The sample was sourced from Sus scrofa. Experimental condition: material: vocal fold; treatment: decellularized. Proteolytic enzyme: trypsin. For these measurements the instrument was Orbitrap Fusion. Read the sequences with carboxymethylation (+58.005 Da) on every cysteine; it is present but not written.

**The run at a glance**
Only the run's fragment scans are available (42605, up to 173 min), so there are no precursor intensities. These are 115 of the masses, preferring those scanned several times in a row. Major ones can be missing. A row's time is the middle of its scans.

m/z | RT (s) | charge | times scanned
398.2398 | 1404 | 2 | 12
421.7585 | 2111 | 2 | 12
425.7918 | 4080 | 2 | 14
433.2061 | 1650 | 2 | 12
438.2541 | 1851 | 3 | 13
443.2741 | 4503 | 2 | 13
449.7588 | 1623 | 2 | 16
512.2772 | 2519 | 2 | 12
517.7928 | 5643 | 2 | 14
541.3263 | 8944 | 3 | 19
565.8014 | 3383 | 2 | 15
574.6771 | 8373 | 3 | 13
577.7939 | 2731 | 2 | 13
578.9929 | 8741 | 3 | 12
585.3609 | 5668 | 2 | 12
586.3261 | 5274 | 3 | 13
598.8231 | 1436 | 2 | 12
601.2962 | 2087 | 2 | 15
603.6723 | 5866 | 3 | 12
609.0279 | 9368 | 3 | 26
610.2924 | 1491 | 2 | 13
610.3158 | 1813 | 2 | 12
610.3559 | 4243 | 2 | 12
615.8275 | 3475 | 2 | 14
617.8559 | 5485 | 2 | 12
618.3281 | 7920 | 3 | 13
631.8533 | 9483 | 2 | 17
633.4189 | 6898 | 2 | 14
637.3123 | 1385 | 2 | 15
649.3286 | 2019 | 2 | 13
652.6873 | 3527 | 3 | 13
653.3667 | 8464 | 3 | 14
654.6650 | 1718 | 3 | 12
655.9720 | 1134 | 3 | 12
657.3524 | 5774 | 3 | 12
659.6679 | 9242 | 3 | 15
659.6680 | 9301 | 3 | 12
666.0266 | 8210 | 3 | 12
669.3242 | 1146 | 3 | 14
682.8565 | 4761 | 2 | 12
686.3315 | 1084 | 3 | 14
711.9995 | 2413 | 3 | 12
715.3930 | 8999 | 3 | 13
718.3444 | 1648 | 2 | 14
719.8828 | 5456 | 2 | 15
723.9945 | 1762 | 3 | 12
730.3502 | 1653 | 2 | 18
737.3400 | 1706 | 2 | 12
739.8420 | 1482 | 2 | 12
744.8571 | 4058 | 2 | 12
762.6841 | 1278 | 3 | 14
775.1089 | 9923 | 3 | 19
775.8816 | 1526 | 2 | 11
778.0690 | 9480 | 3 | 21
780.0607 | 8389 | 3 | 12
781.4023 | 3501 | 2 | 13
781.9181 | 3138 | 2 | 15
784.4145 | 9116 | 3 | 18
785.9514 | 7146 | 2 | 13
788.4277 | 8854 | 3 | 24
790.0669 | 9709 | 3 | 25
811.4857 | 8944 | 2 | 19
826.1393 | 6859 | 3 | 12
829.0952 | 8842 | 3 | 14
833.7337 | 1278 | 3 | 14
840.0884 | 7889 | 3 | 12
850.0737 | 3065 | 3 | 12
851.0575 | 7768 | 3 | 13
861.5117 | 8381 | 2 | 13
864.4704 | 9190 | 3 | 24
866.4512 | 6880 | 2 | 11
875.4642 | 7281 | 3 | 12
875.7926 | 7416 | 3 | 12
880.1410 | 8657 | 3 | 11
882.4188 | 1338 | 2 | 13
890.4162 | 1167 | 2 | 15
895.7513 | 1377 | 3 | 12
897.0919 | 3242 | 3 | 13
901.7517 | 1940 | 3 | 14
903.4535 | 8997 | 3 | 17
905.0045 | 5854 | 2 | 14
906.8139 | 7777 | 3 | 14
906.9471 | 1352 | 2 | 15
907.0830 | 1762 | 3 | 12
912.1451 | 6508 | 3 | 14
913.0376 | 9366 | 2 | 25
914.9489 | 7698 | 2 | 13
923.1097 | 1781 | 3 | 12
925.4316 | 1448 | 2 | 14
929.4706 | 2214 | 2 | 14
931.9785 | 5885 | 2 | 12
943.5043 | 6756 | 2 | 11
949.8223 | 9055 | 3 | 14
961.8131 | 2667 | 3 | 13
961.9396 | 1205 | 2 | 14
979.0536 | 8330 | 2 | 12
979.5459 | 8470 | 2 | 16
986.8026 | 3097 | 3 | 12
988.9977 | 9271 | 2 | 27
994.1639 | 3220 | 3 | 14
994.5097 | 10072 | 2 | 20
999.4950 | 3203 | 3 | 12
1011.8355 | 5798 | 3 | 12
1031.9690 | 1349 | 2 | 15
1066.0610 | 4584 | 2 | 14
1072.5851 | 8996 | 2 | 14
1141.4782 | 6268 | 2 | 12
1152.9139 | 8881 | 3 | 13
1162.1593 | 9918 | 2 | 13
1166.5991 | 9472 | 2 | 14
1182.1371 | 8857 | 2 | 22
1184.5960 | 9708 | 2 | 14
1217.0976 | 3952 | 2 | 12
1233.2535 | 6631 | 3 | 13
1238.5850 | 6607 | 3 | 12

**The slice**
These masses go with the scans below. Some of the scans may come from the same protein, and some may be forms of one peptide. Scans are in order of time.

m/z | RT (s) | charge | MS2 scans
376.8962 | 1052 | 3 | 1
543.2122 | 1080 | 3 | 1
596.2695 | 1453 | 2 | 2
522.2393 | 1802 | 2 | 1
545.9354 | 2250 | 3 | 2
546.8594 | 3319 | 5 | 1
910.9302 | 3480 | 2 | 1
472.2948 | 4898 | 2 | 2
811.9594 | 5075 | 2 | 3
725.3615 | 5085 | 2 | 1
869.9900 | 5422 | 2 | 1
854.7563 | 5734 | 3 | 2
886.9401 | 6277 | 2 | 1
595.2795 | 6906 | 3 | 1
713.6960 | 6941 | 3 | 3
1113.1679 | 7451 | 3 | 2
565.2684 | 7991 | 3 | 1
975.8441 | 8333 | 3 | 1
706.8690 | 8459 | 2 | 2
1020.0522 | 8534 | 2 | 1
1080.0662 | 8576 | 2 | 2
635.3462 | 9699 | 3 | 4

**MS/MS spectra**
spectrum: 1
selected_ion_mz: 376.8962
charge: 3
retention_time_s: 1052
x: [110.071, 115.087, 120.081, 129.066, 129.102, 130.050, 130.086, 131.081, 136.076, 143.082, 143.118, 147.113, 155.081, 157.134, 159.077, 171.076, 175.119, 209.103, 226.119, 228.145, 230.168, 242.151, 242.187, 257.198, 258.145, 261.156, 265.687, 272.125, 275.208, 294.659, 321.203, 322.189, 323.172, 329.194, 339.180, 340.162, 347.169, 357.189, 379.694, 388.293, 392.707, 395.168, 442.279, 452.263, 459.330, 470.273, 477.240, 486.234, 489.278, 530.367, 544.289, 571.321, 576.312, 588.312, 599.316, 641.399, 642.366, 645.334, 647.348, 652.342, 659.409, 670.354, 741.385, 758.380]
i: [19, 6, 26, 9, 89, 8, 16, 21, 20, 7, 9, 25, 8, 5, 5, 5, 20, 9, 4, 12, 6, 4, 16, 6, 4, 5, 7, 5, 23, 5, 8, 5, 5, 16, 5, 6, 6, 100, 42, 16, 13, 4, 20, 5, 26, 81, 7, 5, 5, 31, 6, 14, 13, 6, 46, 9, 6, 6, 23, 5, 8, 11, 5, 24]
Labelled peaks:
mz,ion
147.113,y1
275.208,y2
388.293,y3
459.330,y4
230.168,y4 2+
530.367,y5
265.687,y5 2+
659.409,y6
228.145,b2
357.189,b3
470.273,b4
599.316,b5
670.354,b6
741.385,b7
129.102,y1-H2O
130.086,y1-NH3
257.198,y2-H2O
641.399,y6-H2O
321.203,y6-H2O 2+
339.180,b3-H2O
340.162,b3-NH3
452.263,b4-H2O
652.342,b6-H2O
329.194,a3
442.279,a4
571.321,a5
115.087,int(AA-CO)
143.082,int(AA)
242.187,int(LK)
272.125,int(EAA)
Matches:
#1 RAELEAALKK [0.99]
Protein: Keratin 8 (KRT4, A0A8D1ZQ85) (or a close relative)

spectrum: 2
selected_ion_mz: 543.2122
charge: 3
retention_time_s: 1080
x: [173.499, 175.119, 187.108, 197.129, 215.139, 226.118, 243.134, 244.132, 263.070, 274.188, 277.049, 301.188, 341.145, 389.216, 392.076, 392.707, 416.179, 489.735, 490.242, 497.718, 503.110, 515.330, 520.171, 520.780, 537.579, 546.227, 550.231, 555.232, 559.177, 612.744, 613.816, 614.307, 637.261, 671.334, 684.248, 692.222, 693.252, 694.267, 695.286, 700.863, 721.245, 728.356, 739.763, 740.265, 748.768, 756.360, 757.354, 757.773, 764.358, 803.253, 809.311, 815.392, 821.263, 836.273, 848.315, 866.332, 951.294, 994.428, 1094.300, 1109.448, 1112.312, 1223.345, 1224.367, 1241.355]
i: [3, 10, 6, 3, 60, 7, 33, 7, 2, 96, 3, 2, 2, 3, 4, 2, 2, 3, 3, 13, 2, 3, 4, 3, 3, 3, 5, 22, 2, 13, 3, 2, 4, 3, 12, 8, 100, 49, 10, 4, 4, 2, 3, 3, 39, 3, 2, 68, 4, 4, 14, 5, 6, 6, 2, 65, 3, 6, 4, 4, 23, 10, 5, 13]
Labelled peaks:
mz,ion
175.119,y1
274.188,y2
389.216,y3
550.231,y4
637.261,y5
809.311,y7
866.332,y8
994.428,y9
497.718,y9 2+
1109.448,y10
555.232,y10 2+
612.744,y11 2+
693.252,y12 2+
757.773,y13 2+
243.134,b2
848.315,y8-H2O
546.227,y10-H2O 2+
684.248,y12-H2O 2+
748.768,y13-H2O 2+
215.139,a2
244.132,int(DK)
277.049,int(CD)
392.076,int(CDD)
416.179,int(DDKG)
520.171,int(CDDK)
Matches:
#1 IECDDKGDGSCDVR [0.99]
Protein: Filamin-C isoform b (A0A480U5F8)

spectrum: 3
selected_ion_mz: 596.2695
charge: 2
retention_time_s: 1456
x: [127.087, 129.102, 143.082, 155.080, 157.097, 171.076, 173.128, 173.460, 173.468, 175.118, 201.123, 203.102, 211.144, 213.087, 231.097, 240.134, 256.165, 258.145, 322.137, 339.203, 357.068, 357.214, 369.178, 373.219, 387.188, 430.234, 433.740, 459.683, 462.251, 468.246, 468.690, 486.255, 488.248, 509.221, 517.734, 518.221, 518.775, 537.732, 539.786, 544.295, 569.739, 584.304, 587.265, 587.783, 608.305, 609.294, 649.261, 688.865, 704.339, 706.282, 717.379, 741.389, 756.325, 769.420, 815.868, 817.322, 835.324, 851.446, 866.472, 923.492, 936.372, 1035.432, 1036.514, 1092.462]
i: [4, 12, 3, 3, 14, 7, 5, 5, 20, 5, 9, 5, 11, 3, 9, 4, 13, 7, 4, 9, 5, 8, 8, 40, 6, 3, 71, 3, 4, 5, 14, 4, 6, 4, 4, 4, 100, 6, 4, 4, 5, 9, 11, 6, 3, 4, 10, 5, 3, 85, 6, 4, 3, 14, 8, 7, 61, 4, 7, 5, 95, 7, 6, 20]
Labelled peaks:
mz,ion
175.118,y1
373.219,y3
488.248,y4
649.261,y5
706.282,y6
835.324,y7
936.372,y8
468.690,y8 2+
1035.432,y9
518.221,y9 2+
1092.462,y10
157.097,b2
256.165,b3
357.214,b4
486.255,b5
459.683,y8-H2O 2+
509.221,y9-H2O 2+
537.732,y10-H2O 2+
339.203,b4-H2O
468.246,b5-H2O
129.102,a2
587.265,precursor-H2O 2+
173.128,int(VT-CO)
201.123,int(VT)
203.102,int(TE-CO)
213.087,int(DP)
231.097,int(TE)
240.134,int(GVT-H2O)
258.145,int(GVT)
387.188,int(GVTE)
Matches:
#1 VGVTEGCDPTR [0.99]
Protein: Filamin-C isoform b (A0A480U5F8)

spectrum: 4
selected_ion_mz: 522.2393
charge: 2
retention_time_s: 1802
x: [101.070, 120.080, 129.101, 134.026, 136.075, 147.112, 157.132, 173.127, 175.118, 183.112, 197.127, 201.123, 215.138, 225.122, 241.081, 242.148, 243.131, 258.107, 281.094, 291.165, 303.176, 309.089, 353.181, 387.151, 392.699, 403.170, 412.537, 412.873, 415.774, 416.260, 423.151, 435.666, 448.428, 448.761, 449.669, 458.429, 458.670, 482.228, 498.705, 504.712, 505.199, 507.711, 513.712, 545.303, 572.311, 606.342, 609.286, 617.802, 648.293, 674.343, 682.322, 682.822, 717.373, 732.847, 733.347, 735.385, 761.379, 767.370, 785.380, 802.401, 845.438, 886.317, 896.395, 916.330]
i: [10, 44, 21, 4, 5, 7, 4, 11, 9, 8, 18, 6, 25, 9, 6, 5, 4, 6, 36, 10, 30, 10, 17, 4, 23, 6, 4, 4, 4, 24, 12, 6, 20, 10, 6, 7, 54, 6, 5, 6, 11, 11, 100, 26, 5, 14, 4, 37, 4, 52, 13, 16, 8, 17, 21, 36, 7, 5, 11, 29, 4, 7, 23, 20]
Labelled peaks:
mz,ion
147.112,y1
291.165,y3
606.342,y6
735.385,y7
896.395,y8
309.089,b2
129.101,y1-H2O
717.373,y7-H2O
281.094,a2
120.080,immonium F
Matches:
#1 FCETTIGSK [0.99]
Protein: Glycerol-3-phosphate dehydrogenase [NAD(+)] (A0A8D1VXZ8)
Likely interfering peptide: ELQEELGAR, charge 2, m/z 522.77; its peaks: y1 175.118, b2 243.131, y3 303.176, y4 416.260, y5 545.303, y6 674.343, y7 802.401

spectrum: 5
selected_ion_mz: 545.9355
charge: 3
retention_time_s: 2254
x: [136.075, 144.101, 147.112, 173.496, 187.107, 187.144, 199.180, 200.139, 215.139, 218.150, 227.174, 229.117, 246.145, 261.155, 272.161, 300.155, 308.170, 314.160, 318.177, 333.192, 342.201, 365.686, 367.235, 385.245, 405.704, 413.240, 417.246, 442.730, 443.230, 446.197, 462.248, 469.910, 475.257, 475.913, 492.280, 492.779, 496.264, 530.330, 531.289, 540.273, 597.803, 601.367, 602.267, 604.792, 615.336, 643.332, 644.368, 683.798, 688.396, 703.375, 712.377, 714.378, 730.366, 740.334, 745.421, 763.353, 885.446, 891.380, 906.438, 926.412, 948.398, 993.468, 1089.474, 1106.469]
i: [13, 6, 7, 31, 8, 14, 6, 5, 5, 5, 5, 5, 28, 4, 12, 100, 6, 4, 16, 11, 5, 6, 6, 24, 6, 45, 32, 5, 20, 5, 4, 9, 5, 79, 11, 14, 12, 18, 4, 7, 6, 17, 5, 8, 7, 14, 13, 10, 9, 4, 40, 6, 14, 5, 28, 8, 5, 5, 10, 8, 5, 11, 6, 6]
Labelled peaks:
mz,ion
147.112,y1
261.155,y3
318.177,y4
417.246,y5
530.330,y6
601.367,y7
688.396,y8
745.421,y9
906.438,y10
993.468,y11
496.264,b5
643.332,b6
730.366,b7
365.686,b7 2+
891.380,b8
446.197,b8 2+
948.398,b9
1106.469,b11
187.107,y2-NH3
615.336,a6
Matches:
#1 GRPQGFSCGSAIVGGGK [0.99]
Protein: Keratin 8 (KRT4, A0A8D1ZQ85) (or a close relative)
Likely interfering peptide: TGLYNYYDDEKEK, charge 3, m/z 546.58; its peaks: b3 272.161, y6 763.353, y7 926.412, y8 1089.474

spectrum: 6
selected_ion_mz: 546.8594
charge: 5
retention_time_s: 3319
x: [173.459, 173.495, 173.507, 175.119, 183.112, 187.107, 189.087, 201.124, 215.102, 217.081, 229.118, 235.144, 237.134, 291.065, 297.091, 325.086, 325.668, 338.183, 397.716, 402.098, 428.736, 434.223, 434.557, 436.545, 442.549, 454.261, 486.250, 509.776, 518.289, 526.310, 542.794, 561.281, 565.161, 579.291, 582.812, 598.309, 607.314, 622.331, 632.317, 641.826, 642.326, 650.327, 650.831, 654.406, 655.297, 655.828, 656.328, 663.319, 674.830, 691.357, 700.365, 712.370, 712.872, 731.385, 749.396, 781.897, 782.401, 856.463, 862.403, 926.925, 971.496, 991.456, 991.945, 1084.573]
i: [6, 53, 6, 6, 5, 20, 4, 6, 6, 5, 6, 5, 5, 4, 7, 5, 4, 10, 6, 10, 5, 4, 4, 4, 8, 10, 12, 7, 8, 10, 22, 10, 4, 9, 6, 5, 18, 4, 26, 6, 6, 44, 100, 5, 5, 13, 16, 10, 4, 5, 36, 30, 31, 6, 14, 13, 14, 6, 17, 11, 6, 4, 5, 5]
Labelled peaks:
mz,ion
175.119,y1
526.310,y4
654.406,y5
856.463,y7
428.736,y7 2+
971.496,y8
486.250,y8 2+
1084.573,y9
542.794,y9 2+
607.314,y10 2+
650.831,y11 2+
434.223,y11 3+
700.365,y12 2+
781.897,y13 2+
862.403,y14 2+
926.925,y15 2+
991.456,y16 2+
237.134,b2
338.183,b3
579.291,b6
650.327,b7
325.668,b7 2+
749.396,b8
598.309,y10-H2O 2+
641.826,y11-H2O 2+
691.357,y12-H2O 2+
561.281,b6-H2O
632.317,b7-H2O
731.385,b8-H2O
622.331,a7
187.107,int(VS)
189.087,int(SE-CO)
201.124,int(VE-CO)
217.081,int(SE)
229.118,int(VE)
291.065,int(EC)
297.091,int(CY-CO)
325.086,int(CY)
434.557,y11 3+ isotope
642.326,y11-H2O 2+ isotope
782.401,y13 2+ isotope
Matches:
#1 VHTPSGAVEECYVSELDSDKHTIR [0.99]
Protein: Filamin-C isoform b (A0A480U5F8)

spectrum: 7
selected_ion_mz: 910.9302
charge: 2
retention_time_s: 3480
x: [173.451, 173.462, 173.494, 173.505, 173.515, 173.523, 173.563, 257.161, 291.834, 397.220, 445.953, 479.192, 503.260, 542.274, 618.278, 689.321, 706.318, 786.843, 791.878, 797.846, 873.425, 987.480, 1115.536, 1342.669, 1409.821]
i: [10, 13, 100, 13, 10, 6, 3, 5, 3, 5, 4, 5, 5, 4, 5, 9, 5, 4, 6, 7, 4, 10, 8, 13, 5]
Labelled peaks:
mz,ion
503.260,y4
618.278,y5
689.321,y6
257.161,b2
Matches:
#1 KQCQTLEGSVADAEQR [0.40]
#2 KQCADLETAIADAEQR via the M+1 peak [0.35]
#3 something unlisted [0.25]
Another sequence also explains some of the peaks.

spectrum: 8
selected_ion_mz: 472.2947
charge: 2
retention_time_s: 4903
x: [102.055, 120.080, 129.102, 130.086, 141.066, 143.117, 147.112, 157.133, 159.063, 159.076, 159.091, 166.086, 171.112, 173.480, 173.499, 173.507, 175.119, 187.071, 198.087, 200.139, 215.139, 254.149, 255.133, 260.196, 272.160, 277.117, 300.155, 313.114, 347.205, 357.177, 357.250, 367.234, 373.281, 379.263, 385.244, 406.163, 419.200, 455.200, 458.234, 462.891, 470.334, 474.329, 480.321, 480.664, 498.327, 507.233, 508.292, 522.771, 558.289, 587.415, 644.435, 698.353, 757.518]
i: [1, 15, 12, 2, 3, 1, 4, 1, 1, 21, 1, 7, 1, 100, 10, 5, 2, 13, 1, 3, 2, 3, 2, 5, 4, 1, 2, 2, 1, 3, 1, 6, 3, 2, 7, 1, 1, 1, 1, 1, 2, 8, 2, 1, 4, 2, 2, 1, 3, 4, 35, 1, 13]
Labelled peaks:
mz,ion
147.112,y1
260.196,y2
373.281,y3
474.329,y4
587.415,y5
644.435,y6
757.518,y7
379.263,y7 2+
187.071,b2
300.155,b3
357.177,b4
129.102,y1-H2O
130.086,y1-NH3
159.076,a2
272.160,a3
385.244,int(LGIT)
Matches:
#1 DALGITLIK [0.99]
Protein: Glycerol-3-phosphate dehydrogenase [NAD(+)] (A0A8D1VXZ8)

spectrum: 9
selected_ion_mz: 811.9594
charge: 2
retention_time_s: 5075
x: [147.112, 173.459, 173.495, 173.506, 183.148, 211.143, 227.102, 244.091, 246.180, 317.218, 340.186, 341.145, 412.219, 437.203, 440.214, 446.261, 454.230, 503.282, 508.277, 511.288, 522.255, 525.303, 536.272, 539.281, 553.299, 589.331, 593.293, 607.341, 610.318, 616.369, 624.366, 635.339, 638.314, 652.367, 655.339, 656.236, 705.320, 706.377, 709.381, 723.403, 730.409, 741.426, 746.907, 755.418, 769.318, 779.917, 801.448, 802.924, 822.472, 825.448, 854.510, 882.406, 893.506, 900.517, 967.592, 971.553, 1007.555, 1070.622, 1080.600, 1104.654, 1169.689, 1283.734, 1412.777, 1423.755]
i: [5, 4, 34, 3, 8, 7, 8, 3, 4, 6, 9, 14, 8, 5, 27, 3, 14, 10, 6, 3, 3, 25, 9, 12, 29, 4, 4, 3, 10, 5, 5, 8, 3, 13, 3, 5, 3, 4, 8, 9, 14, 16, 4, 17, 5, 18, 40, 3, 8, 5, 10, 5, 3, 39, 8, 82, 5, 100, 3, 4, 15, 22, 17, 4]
Labelled peaks:
mz,ion
147.112,y1
246.180,y2
317.218,y3
446.261,y4
503.282,y5
616.369,y6
730.409,y7
801.448,y8
900.517,y9
971.553,y10
1070.622,y11
1169.689,y12
1283.734,y13
1412.777,y14
755.418,y15 2+
211.143,b2
340.186,b3
454.230,b4
553.299,b5
652.367,b6
723.403,b7
822.472,b8
893.506,b9
1007.555,b10
746.907,y15-NH3 2+
437.203,b4-NH3
536.272,b5-NH3
635.339,b6-NH3
706.377,b7-NH3
183.148,a2
525.303,a5
227.102,int(PE)
244.091,int(EN)
341.145,int(PEN)
440.214,int(PENV)
539.281,int(PENVV)
610.318,int(PENVVA)
Matches:
#1 LPENVVAVANLGEAVK [0.99]
Protein: Glycerol-3-phosphate dehydrogenase [NAD(+)] (A0A8D1VXZ8)

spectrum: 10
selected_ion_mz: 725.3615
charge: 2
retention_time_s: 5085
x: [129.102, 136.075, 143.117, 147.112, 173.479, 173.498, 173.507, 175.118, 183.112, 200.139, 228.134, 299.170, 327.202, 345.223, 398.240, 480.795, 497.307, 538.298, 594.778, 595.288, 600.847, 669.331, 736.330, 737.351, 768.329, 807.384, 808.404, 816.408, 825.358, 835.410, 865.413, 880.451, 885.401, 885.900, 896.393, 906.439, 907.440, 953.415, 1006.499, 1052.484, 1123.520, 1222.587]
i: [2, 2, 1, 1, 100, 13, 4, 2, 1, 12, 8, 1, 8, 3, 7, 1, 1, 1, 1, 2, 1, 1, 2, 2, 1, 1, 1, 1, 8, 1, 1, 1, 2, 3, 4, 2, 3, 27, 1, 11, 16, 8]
Labelled peaks:
mz,ion
175.118,y1
345.223,y3
768.329,y6
825.358,y7
896.393,y8
953.415,y9
1052.484,y10
1123.520,y11
1222.587,y12
228.134,b2
327.202,b3
398.240,b4
497.307,b5
200.139,a2
299.170,int(AVGA)
Matches:
#1 NIVAVGAGFCDGLR [0.99]
Protein: Glycerol-3-phosphate dehydrogenase [NAD(+)] (A0A8D1VXZ8)

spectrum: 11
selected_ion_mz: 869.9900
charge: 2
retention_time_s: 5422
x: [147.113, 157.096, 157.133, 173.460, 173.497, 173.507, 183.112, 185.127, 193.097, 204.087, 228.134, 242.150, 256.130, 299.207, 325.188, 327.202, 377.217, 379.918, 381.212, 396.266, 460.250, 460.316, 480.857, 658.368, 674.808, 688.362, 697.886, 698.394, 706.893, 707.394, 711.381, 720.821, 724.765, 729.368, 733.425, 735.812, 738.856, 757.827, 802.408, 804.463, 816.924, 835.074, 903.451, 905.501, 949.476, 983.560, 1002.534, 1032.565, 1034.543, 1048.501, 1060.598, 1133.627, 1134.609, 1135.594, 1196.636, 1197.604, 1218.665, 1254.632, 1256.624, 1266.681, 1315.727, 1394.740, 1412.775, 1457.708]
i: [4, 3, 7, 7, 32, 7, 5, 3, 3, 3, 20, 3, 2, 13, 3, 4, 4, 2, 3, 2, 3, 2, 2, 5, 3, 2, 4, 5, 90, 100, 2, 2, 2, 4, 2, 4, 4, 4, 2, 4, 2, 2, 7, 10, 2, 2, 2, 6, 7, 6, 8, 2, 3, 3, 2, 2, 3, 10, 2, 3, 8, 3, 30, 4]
Labelled peaks:
mz,ion
147.113,y1
381.212,y3
1060.598,y9
1218.665,y11
1315.727,y12
658.368,y12 2+
1412.775,y13
706.893,y13 2+
157.096,b2
228.134,b3
327.202,b4
697.886,y13-H2O 2+
299.207,a4
256.130,int(PGT)
325.188,int(GAVP)
698.394,y13-H2O 2+ isotope
707.394,y13 2+ isotope
Matches:
#1 VGAVPPGTPVEQLLYAK [0.99]
Protein: Sidoreflexin (A0A8D0TYB2)

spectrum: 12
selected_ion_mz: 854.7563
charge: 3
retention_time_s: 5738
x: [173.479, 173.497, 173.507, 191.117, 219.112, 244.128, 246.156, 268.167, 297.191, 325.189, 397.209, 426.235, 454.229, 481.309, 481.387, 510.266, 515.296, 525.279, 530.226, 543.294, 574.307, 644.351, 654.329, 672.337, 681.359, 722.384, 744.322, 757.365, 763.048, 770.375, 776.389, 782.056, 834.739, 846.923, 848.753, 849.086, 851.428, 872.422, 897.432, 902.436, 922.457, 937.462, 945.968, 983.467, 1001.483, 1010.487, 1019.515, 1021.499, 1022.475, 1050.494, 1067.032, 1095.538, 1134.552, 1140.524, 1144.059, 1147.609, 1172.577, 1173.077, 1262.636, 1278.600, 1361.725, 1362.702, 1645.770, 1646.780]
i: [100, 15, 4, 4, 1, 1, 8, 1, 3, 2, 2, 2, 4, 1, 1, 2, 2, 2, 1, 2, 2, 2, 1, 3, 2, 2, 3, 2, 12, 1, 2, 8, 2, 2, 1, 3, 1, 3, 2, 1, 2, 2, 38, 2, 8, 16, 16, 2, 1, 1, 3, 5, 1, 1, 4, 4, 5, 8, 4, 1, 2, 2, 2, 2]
Labelled peaks:
mz,ion
246.156,y2
722.384,y6
851.428,y7
922.457,y8
1019.515,y9
510.266,y9 2+
1147.609,y10
574.307,y10 2+
1262.636,y11
1361.725,y12
681.359,y12 2+
846.923,y15 2+
897.432,y16 2+
945.968,y17 2+
1010.487,y18 2+
1067.032,y19 2+
1095.538,y20 2+
1144.059,y21 2+
763.048,y21 3+
1172.577,y22 2+
782.056,y22 3+
219.112,b2
543.294,b6
672.337,b7
937.462,y17-NH3 2+
1001.483,y18-H2O 2+
525.279,b6-H2O
654.329,b7-H2O
191.117,a2
515.296,a6
848.753,precursor-H2O 3+
849.086,precursor-NH3 3+
244.128,int(DK)
268.167,int(PGL)
297.191,int(KPA)
325.189,int(GPGL)
397.209,int(PGLE)
426.235,int(KPAE)
530.226,int(PTGCI)
1173.077,y22 2+ isotope
Matches:
#1 AFGPGLEPTGCIVDKPAEFTIDAR [0.99]
Protein: Filamin-C isoform b (A0A480U5F8)

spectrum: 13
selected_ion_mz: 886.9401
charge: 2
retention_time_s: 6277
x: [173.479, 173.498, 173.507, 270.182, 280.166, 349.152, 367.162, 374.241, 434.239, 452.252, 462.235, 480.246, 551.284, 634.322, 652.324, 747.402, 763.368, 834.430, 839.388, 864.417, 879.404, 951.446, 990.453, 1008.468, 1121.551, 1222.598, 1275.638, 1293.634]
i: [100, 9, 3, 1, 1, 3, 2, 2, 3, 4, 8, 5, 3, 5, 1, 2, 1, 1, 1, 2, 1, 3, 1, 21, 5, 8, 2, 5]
Labelled peaks:
mz,ion
374.241,y3
763.368,y6
864.417,y7
951.446,y8
1008.468,y9
1121.551,y10
1222.598,y11
1293.634,y12
367.162,b4
480.246,b5
551.284,b6
652.324,b7
990.453,y9-H2O
1275.638,y12-H2O
349.152,b4-H2O
462.235,b5-H2O
634.322,b7-H2O
747.402,b8-H2O
452.252,a5
Matches:
#1 [-17.0265]-QAPSIATIGSTCDLNLK [0.99]
Protein: Filamin-C isoform b (A0A480U5F8)

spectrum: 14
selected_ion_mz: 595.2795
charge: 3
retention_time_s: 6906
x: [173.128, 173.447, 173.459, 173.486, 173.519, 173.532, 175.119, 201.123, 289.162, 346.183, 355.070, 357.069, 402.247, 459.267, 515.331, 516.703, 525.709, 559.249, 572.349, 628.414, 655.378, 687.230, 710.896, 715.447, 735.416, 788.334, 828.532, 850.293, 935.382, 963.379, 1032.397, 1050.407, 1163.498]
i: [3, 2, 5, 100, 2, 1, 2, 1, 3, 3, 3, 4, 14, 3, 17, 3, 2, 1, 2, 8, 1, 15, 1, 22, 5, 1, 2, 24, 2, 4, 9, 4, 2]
Labelled peaks: no assignments
Matches: none found

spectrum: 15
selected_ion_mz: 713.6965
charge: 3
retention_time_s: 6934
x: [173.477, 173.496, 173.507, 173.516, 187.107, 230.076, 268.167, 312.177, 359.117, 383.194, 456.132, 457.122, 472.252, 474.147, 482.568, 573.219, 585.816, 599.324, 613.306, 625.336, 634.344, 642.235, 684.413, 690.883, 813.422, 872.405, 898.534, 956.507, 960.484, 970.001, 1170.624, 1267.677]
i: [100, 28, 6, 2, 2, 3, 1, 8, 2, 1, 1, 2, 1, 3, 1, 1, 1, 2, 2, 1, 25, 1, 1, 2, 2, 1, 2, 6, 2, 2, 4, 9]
Labelled peaks:
mz,ion
312.177,y2
613.306,y5
813.422,y7
960.484,y8
1170.624,y10
585.816,y10 2+
1267.677,y11
634.344,y11 2+
690.883,y12 2+
230.076,b2
359.117,b3
474.147,b4
573.219,b5
872.405,b8
625.336,y11-H2O 2+
456.132,b4-H2O
457.122,b4-NH3
642.235,b6-H2O
Matches:
#1 NN[+0.9840]EDVSVIPPLFTVSVDHR [0.60]
#2 N[+0.9840]NEDVSVIPPLFTVSVDHR [0.35]
Positional isomers that this scan does not fully resolve.
Protein: Translocon-associated protein subunit delta (SSR4, A0A8D1G4K6)

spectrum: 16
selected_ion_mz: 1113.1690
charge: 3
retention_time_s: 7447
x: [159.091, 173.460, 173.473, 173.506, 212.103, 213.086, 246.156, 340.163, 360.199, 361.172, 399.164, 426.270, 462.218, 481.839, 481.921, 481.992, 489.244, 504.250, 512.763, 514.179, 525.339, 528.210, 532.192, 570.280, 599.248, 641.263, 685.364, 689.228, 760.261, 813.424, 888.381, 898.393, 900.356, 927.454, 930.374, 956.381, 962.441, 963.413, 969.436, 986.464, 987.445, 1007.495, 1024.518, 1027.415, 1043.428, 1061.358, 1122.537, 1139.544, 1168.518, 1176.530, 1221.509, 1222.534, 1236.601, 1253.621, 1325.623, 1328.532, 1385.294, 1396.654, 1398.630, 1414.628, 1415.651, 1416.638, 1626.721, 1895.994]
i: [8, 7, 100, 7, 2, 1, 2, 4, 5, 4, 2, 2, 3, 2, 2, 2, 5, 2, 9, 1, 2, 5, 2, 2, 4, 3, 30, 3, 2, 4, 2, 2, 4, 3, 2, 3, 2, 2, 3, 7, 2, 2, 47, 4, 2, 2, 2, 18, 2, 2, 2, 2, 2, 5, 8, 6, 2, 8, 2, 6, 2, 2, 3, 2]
Labelled peaks:
mz,ion
246.156,y2
360.199,y3
489.244,y4
685.364,y6
813.424,y7
927.454,y8
1024.518,y9
512.763,y9 2+
1139.544,y10
570.280,y10 2+
1325.623,y11
1396.654,y12
962.441,y16 2+
1176.530,y20 2+
426.270,b5
525.339,b6
986.464,b10
1253.621,b13
1414.628,b14
1626.721,b16
1007.495,y9-NH3
504.250,y9-NH3 2+
898.393,b9-NH3
969.436,b10-NH3
1122.537,b12-H2O
1236.601,b13-NH3
212.103,int(PN)
213.086,int(PD)
340.163,int(PNQ)
399.164,int(PDW)
528.210,int(PDWE)
599.248,int(PDWEA)
641.263,int(PGLCPD)
159.091,immonium W
Matches:
#1 ALGALVDNCAPGLCPDWEAWDPNQPVENAR [0.99]
Protein: Filamin-C isoform b (A0A480U5F8)

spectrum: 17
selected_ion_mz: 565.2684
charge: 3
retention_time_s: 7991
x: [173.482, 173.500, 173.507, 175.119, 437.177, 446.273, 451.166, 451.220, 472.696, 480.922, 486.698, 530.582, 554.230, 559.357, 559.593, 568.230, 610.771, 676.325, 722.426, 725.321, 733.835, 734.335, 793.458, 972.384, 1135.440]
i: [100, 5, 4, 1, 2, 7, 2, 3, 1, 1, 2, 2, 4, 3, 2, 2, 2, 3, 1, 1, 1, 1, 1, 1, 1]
Labelled peaks:
mz,ion
175.119,y1
446.273,y4
559.357,y5
722.426,y6
793.458,y7
676.325,y11 2+
451.220,y11 3+
733.835,y12 2+
972.384,b8
1135.440,b9
725.321,y12-NH3 2+
559.593,precursor-NH3 3+
734.335,y12 2+ isotope
Matches:
#1 NLDPFFEAYISALR + a calcium ion in place of two protons (+37.947 Da) (site open) [0.90]
Protein: Keratin 8 (KRT4, A0A8D1ZQ85) (or a close relative)

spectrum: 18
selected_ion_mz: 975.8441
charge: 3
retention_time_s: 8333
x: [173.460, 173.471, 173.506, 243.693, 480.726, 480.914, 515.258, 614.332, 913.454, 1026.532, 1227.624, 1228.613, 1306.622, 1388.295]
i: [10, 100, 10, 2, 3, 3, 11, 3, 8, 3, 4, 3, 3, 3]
Labelled peaks:
mz,ion
515.258,y4
614.332,y5
913.454,y9
1026.532,y10
1228.613,b11
Matches:
#1 VIQQPTSLM[+15.9949]DVFPTVVQLGGGQVPQDR [0.55]
#2 VIQEPTSLMDIFPTVVQLGGGQVPQDR via the M+1 peak [0.05]
#3 something unlisted [0.40]
Another sequence also explains some of the peaks.
Protein: Sulfatase N-terminal domain-containing protein (LOC100624032, A0A8D0V4J8), if the peptide is right

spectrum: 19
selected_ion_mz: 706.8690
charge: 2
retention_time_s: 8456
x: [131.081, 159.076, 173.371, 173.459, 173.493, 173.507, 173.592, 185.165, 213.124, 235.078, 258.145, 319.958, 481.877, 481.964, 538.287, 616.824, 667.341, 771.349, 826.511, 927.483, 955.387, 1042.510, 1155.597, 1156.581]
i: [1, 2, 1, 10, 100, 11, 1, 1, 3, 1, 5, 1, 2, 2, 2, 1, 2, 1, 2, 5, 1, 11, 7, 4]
Labelled peaks:
mz,ion
538.287,y4
927.483,y7
1042.510,y8
1155.597,y9
159.076,b2
258.145,b3
131.081,a2
Matches:
#1 SAVLDFIEDYLK [0.99]
Protein: Syntaxin-18 (STX18, A0A8D1P4G9)

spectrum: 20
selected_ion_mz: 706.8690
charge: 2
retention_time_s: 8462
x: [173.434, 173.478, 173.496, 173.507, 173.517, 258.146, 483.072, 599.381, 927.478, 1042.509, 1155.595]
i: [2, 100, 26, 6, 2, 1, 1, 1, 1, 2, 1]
Same precursor as scan 19 and at about the same time. Shared peaks include scan 19's b3, y7, y8 and y9.
Labelled peaks:
mz,ion
927.478,y7
1042.509,y8
1155.595,y9
258.146,b3
Matches:
#1 SAVLDFIEDYLK [0.90]
Protein: Syntaxin-18 (STX18, A0A8D1P4G9)

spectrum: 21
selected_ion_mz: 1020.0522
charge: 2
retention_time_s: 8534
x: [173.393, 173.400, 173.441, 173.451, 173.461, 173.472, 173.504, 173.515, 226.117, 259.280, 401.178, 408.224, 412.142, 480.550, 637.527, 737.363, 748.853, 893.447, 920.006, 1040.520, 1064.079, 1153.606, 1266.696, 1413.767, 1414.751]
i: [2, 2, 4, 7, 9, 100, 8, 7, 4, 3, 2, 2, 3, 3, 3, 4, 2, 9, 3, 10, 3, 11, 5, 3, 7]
Labelled peaks:
mz,ion
737.363,y6
893.447,y8
1040.520,y9
1153.606,y10
1266.696,y11
1413.767,y12
920.006,y16 2+
408.224,b4-H2O
Matches:
#1 VTPQSLFILFGVYGDVQR [0.90]
Protein: Polypyrimidine tract-binding protein 1 (PTBP1, Q29099)

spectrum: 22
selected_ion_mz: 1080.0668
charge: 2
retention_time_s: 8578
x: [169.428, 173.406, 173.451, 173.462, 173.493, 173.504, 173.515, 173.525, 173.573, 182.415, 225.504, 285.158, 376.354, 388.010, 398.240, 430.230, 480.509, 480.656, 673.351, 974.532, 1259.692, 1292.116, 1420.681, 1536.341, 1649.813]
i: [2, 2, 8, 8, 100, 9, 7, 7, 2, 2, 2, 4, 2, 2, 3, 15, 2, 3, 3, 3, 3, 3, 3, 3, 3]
Labelled peaks:
mz,ion
430.230,y4
673.351,y7
974.532,y10
1259.692,y13
1420.681,y14
285.158,b3
398.240,b4
Matches:
#1 IGNILDLCTALSTLSGVPADK [0.90]
Protein: Ubiquitin carboxyl-terminal hydrolase (USP15, A0A4X1W4U5)

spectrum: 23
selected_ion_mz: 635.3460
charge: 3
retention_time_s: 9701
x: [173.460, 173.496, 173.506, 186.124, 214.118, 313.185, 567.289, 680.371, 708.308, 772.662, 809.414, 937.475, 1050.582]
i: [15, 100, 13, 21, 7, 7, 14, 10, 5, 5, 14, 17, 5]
Labelled peaks:
mz,ion
567.289,y5
680.371,y6
809.414,y7
937.475,y8
214.118,b2
313.185,b3
186.124,a2
Matches:
#1 NVVASLAQALQELSTGFR [0.90]
Protein: Syntaxin-16 (STX16, A0A8D2BLI7)

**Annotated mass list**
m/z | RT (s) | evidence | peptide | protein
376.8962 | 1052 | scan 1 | RAELEAALKK | KRT4 (or a close relative)
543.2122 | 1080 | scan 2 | IECDDKGDGSCDVR | Filamin-C isoform b (A0A480U5F8)
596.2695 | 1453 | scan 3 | VGVTEGCDPTR | Filamin-C isoform b (A0A480U5F8)
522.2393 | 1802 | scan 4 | FCETTIGSK | Glycerol-3-phosphate dehydrogenase [NAD(+)] (A0A8D1VXZ8)
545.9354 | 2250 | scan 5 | GRPQGFSCGSAIVGGGK | KRT4 (or a close relative)
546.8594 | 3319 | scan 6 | VHTPSGAVEECYVSELDSDKHTIR | Filamin-C isoform b (A0A480U5F8)
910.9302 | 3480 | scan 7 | KQCQTLEGSVADAEQR (only a guess) | -
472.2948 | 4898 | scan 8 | DALGITLIK | Glycerol-3-phosphate dehydrogenase [NAD(+)] (A0A8D1VXZ8)
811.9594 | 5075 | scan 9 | LPENVVAVANLGEAVK | Glycerol-3-phosphate dehydrogenase [NAD(+)] (A0A8D1VXZ8)
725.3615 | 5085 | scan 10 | NIVAVGAGFCDGLR | Glycerol-3-phosphate dehydrogenase [NAD(+)] (A0A8D1VXZ8)
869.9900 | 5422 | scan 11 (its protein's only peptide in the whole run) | VGAVPPGTPVEQLLYAK | Sidoreflexin (A0A8D0TYB2) (rests on one peptide)
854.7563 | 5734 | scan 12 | AFGPGLEPTGCIVDKPAEFTIDAR | Filamin-C isoform b (A0A480U5F8)
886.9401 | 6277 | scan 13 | [-17.0265]-QAPSIATIGSTCDLNLK | Filamin-C isoform b (A0A480U5F8)
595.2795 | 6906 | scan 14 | not assigned | -
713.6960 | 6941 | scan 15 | NN[+0.9840]EDVSVIPPLFTVSVDHR (site uncertain) | SSR4
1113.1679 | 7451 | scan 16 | ALGALVDNCAPGLCPDWEAWDPNQPVENAR | Filamin-C isoform b (A0A480U5F8)
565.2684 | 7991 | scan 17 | NLDPFFEAYISALR plus a calcium ion in place of two protons (+37.947 Da), site not determined | KRT4 (or a close relative)
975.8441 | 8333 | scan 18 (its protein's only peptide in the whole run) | VIQQPTSLM[+15.9949]DVFPTVVQLGGGQVPQDR (uncertain) | Sulfatase N-terminal domain-containing protein (A0A8D0V4J8), if the peptide is right (rests on one peptide)
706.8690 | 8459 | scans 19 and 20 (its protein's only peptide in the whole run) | SAVLDFIEDYLK | STX18 (rests on one peptide)
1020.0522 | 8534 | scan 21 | VTPQSLFILFGVYGDVQR | PTBP1
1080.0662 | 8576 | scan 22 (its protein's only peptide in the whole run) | IGNILDLCTALSTLSGVPADK | USP15 (rests on one peptide)
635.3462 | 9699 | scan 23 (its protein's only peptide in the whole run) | NVVASLAQALQELSTGFR | STX16 (rests on one peptide)

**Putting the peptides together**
- Scans 1, 5 and 17: 3 peptides of Keratin 8 (KRT4, A0A8D1ZQ85). These scans cover residues 10-26, 192-205 and 410-419 of its 535 residues.
- Scans 2, 3, 6, 12, 13 and 16: 6 peptides of Filamin-C isoform b (A0A480U5F8). These scans cover residues 191-220, 617-630, 673-696, 1343-1353, 2111-2127 and 2412-2435 of its 2693 residues.
- Scans 4, 8, 9 and 10: 4 peptides of Glycerol-3-phosphate dehydrogenase [NAD(+)] (A0A8D1VXZ8). These scans cover residues 71-86, 114-122, 163-171 and 219-232 of its 363 residues.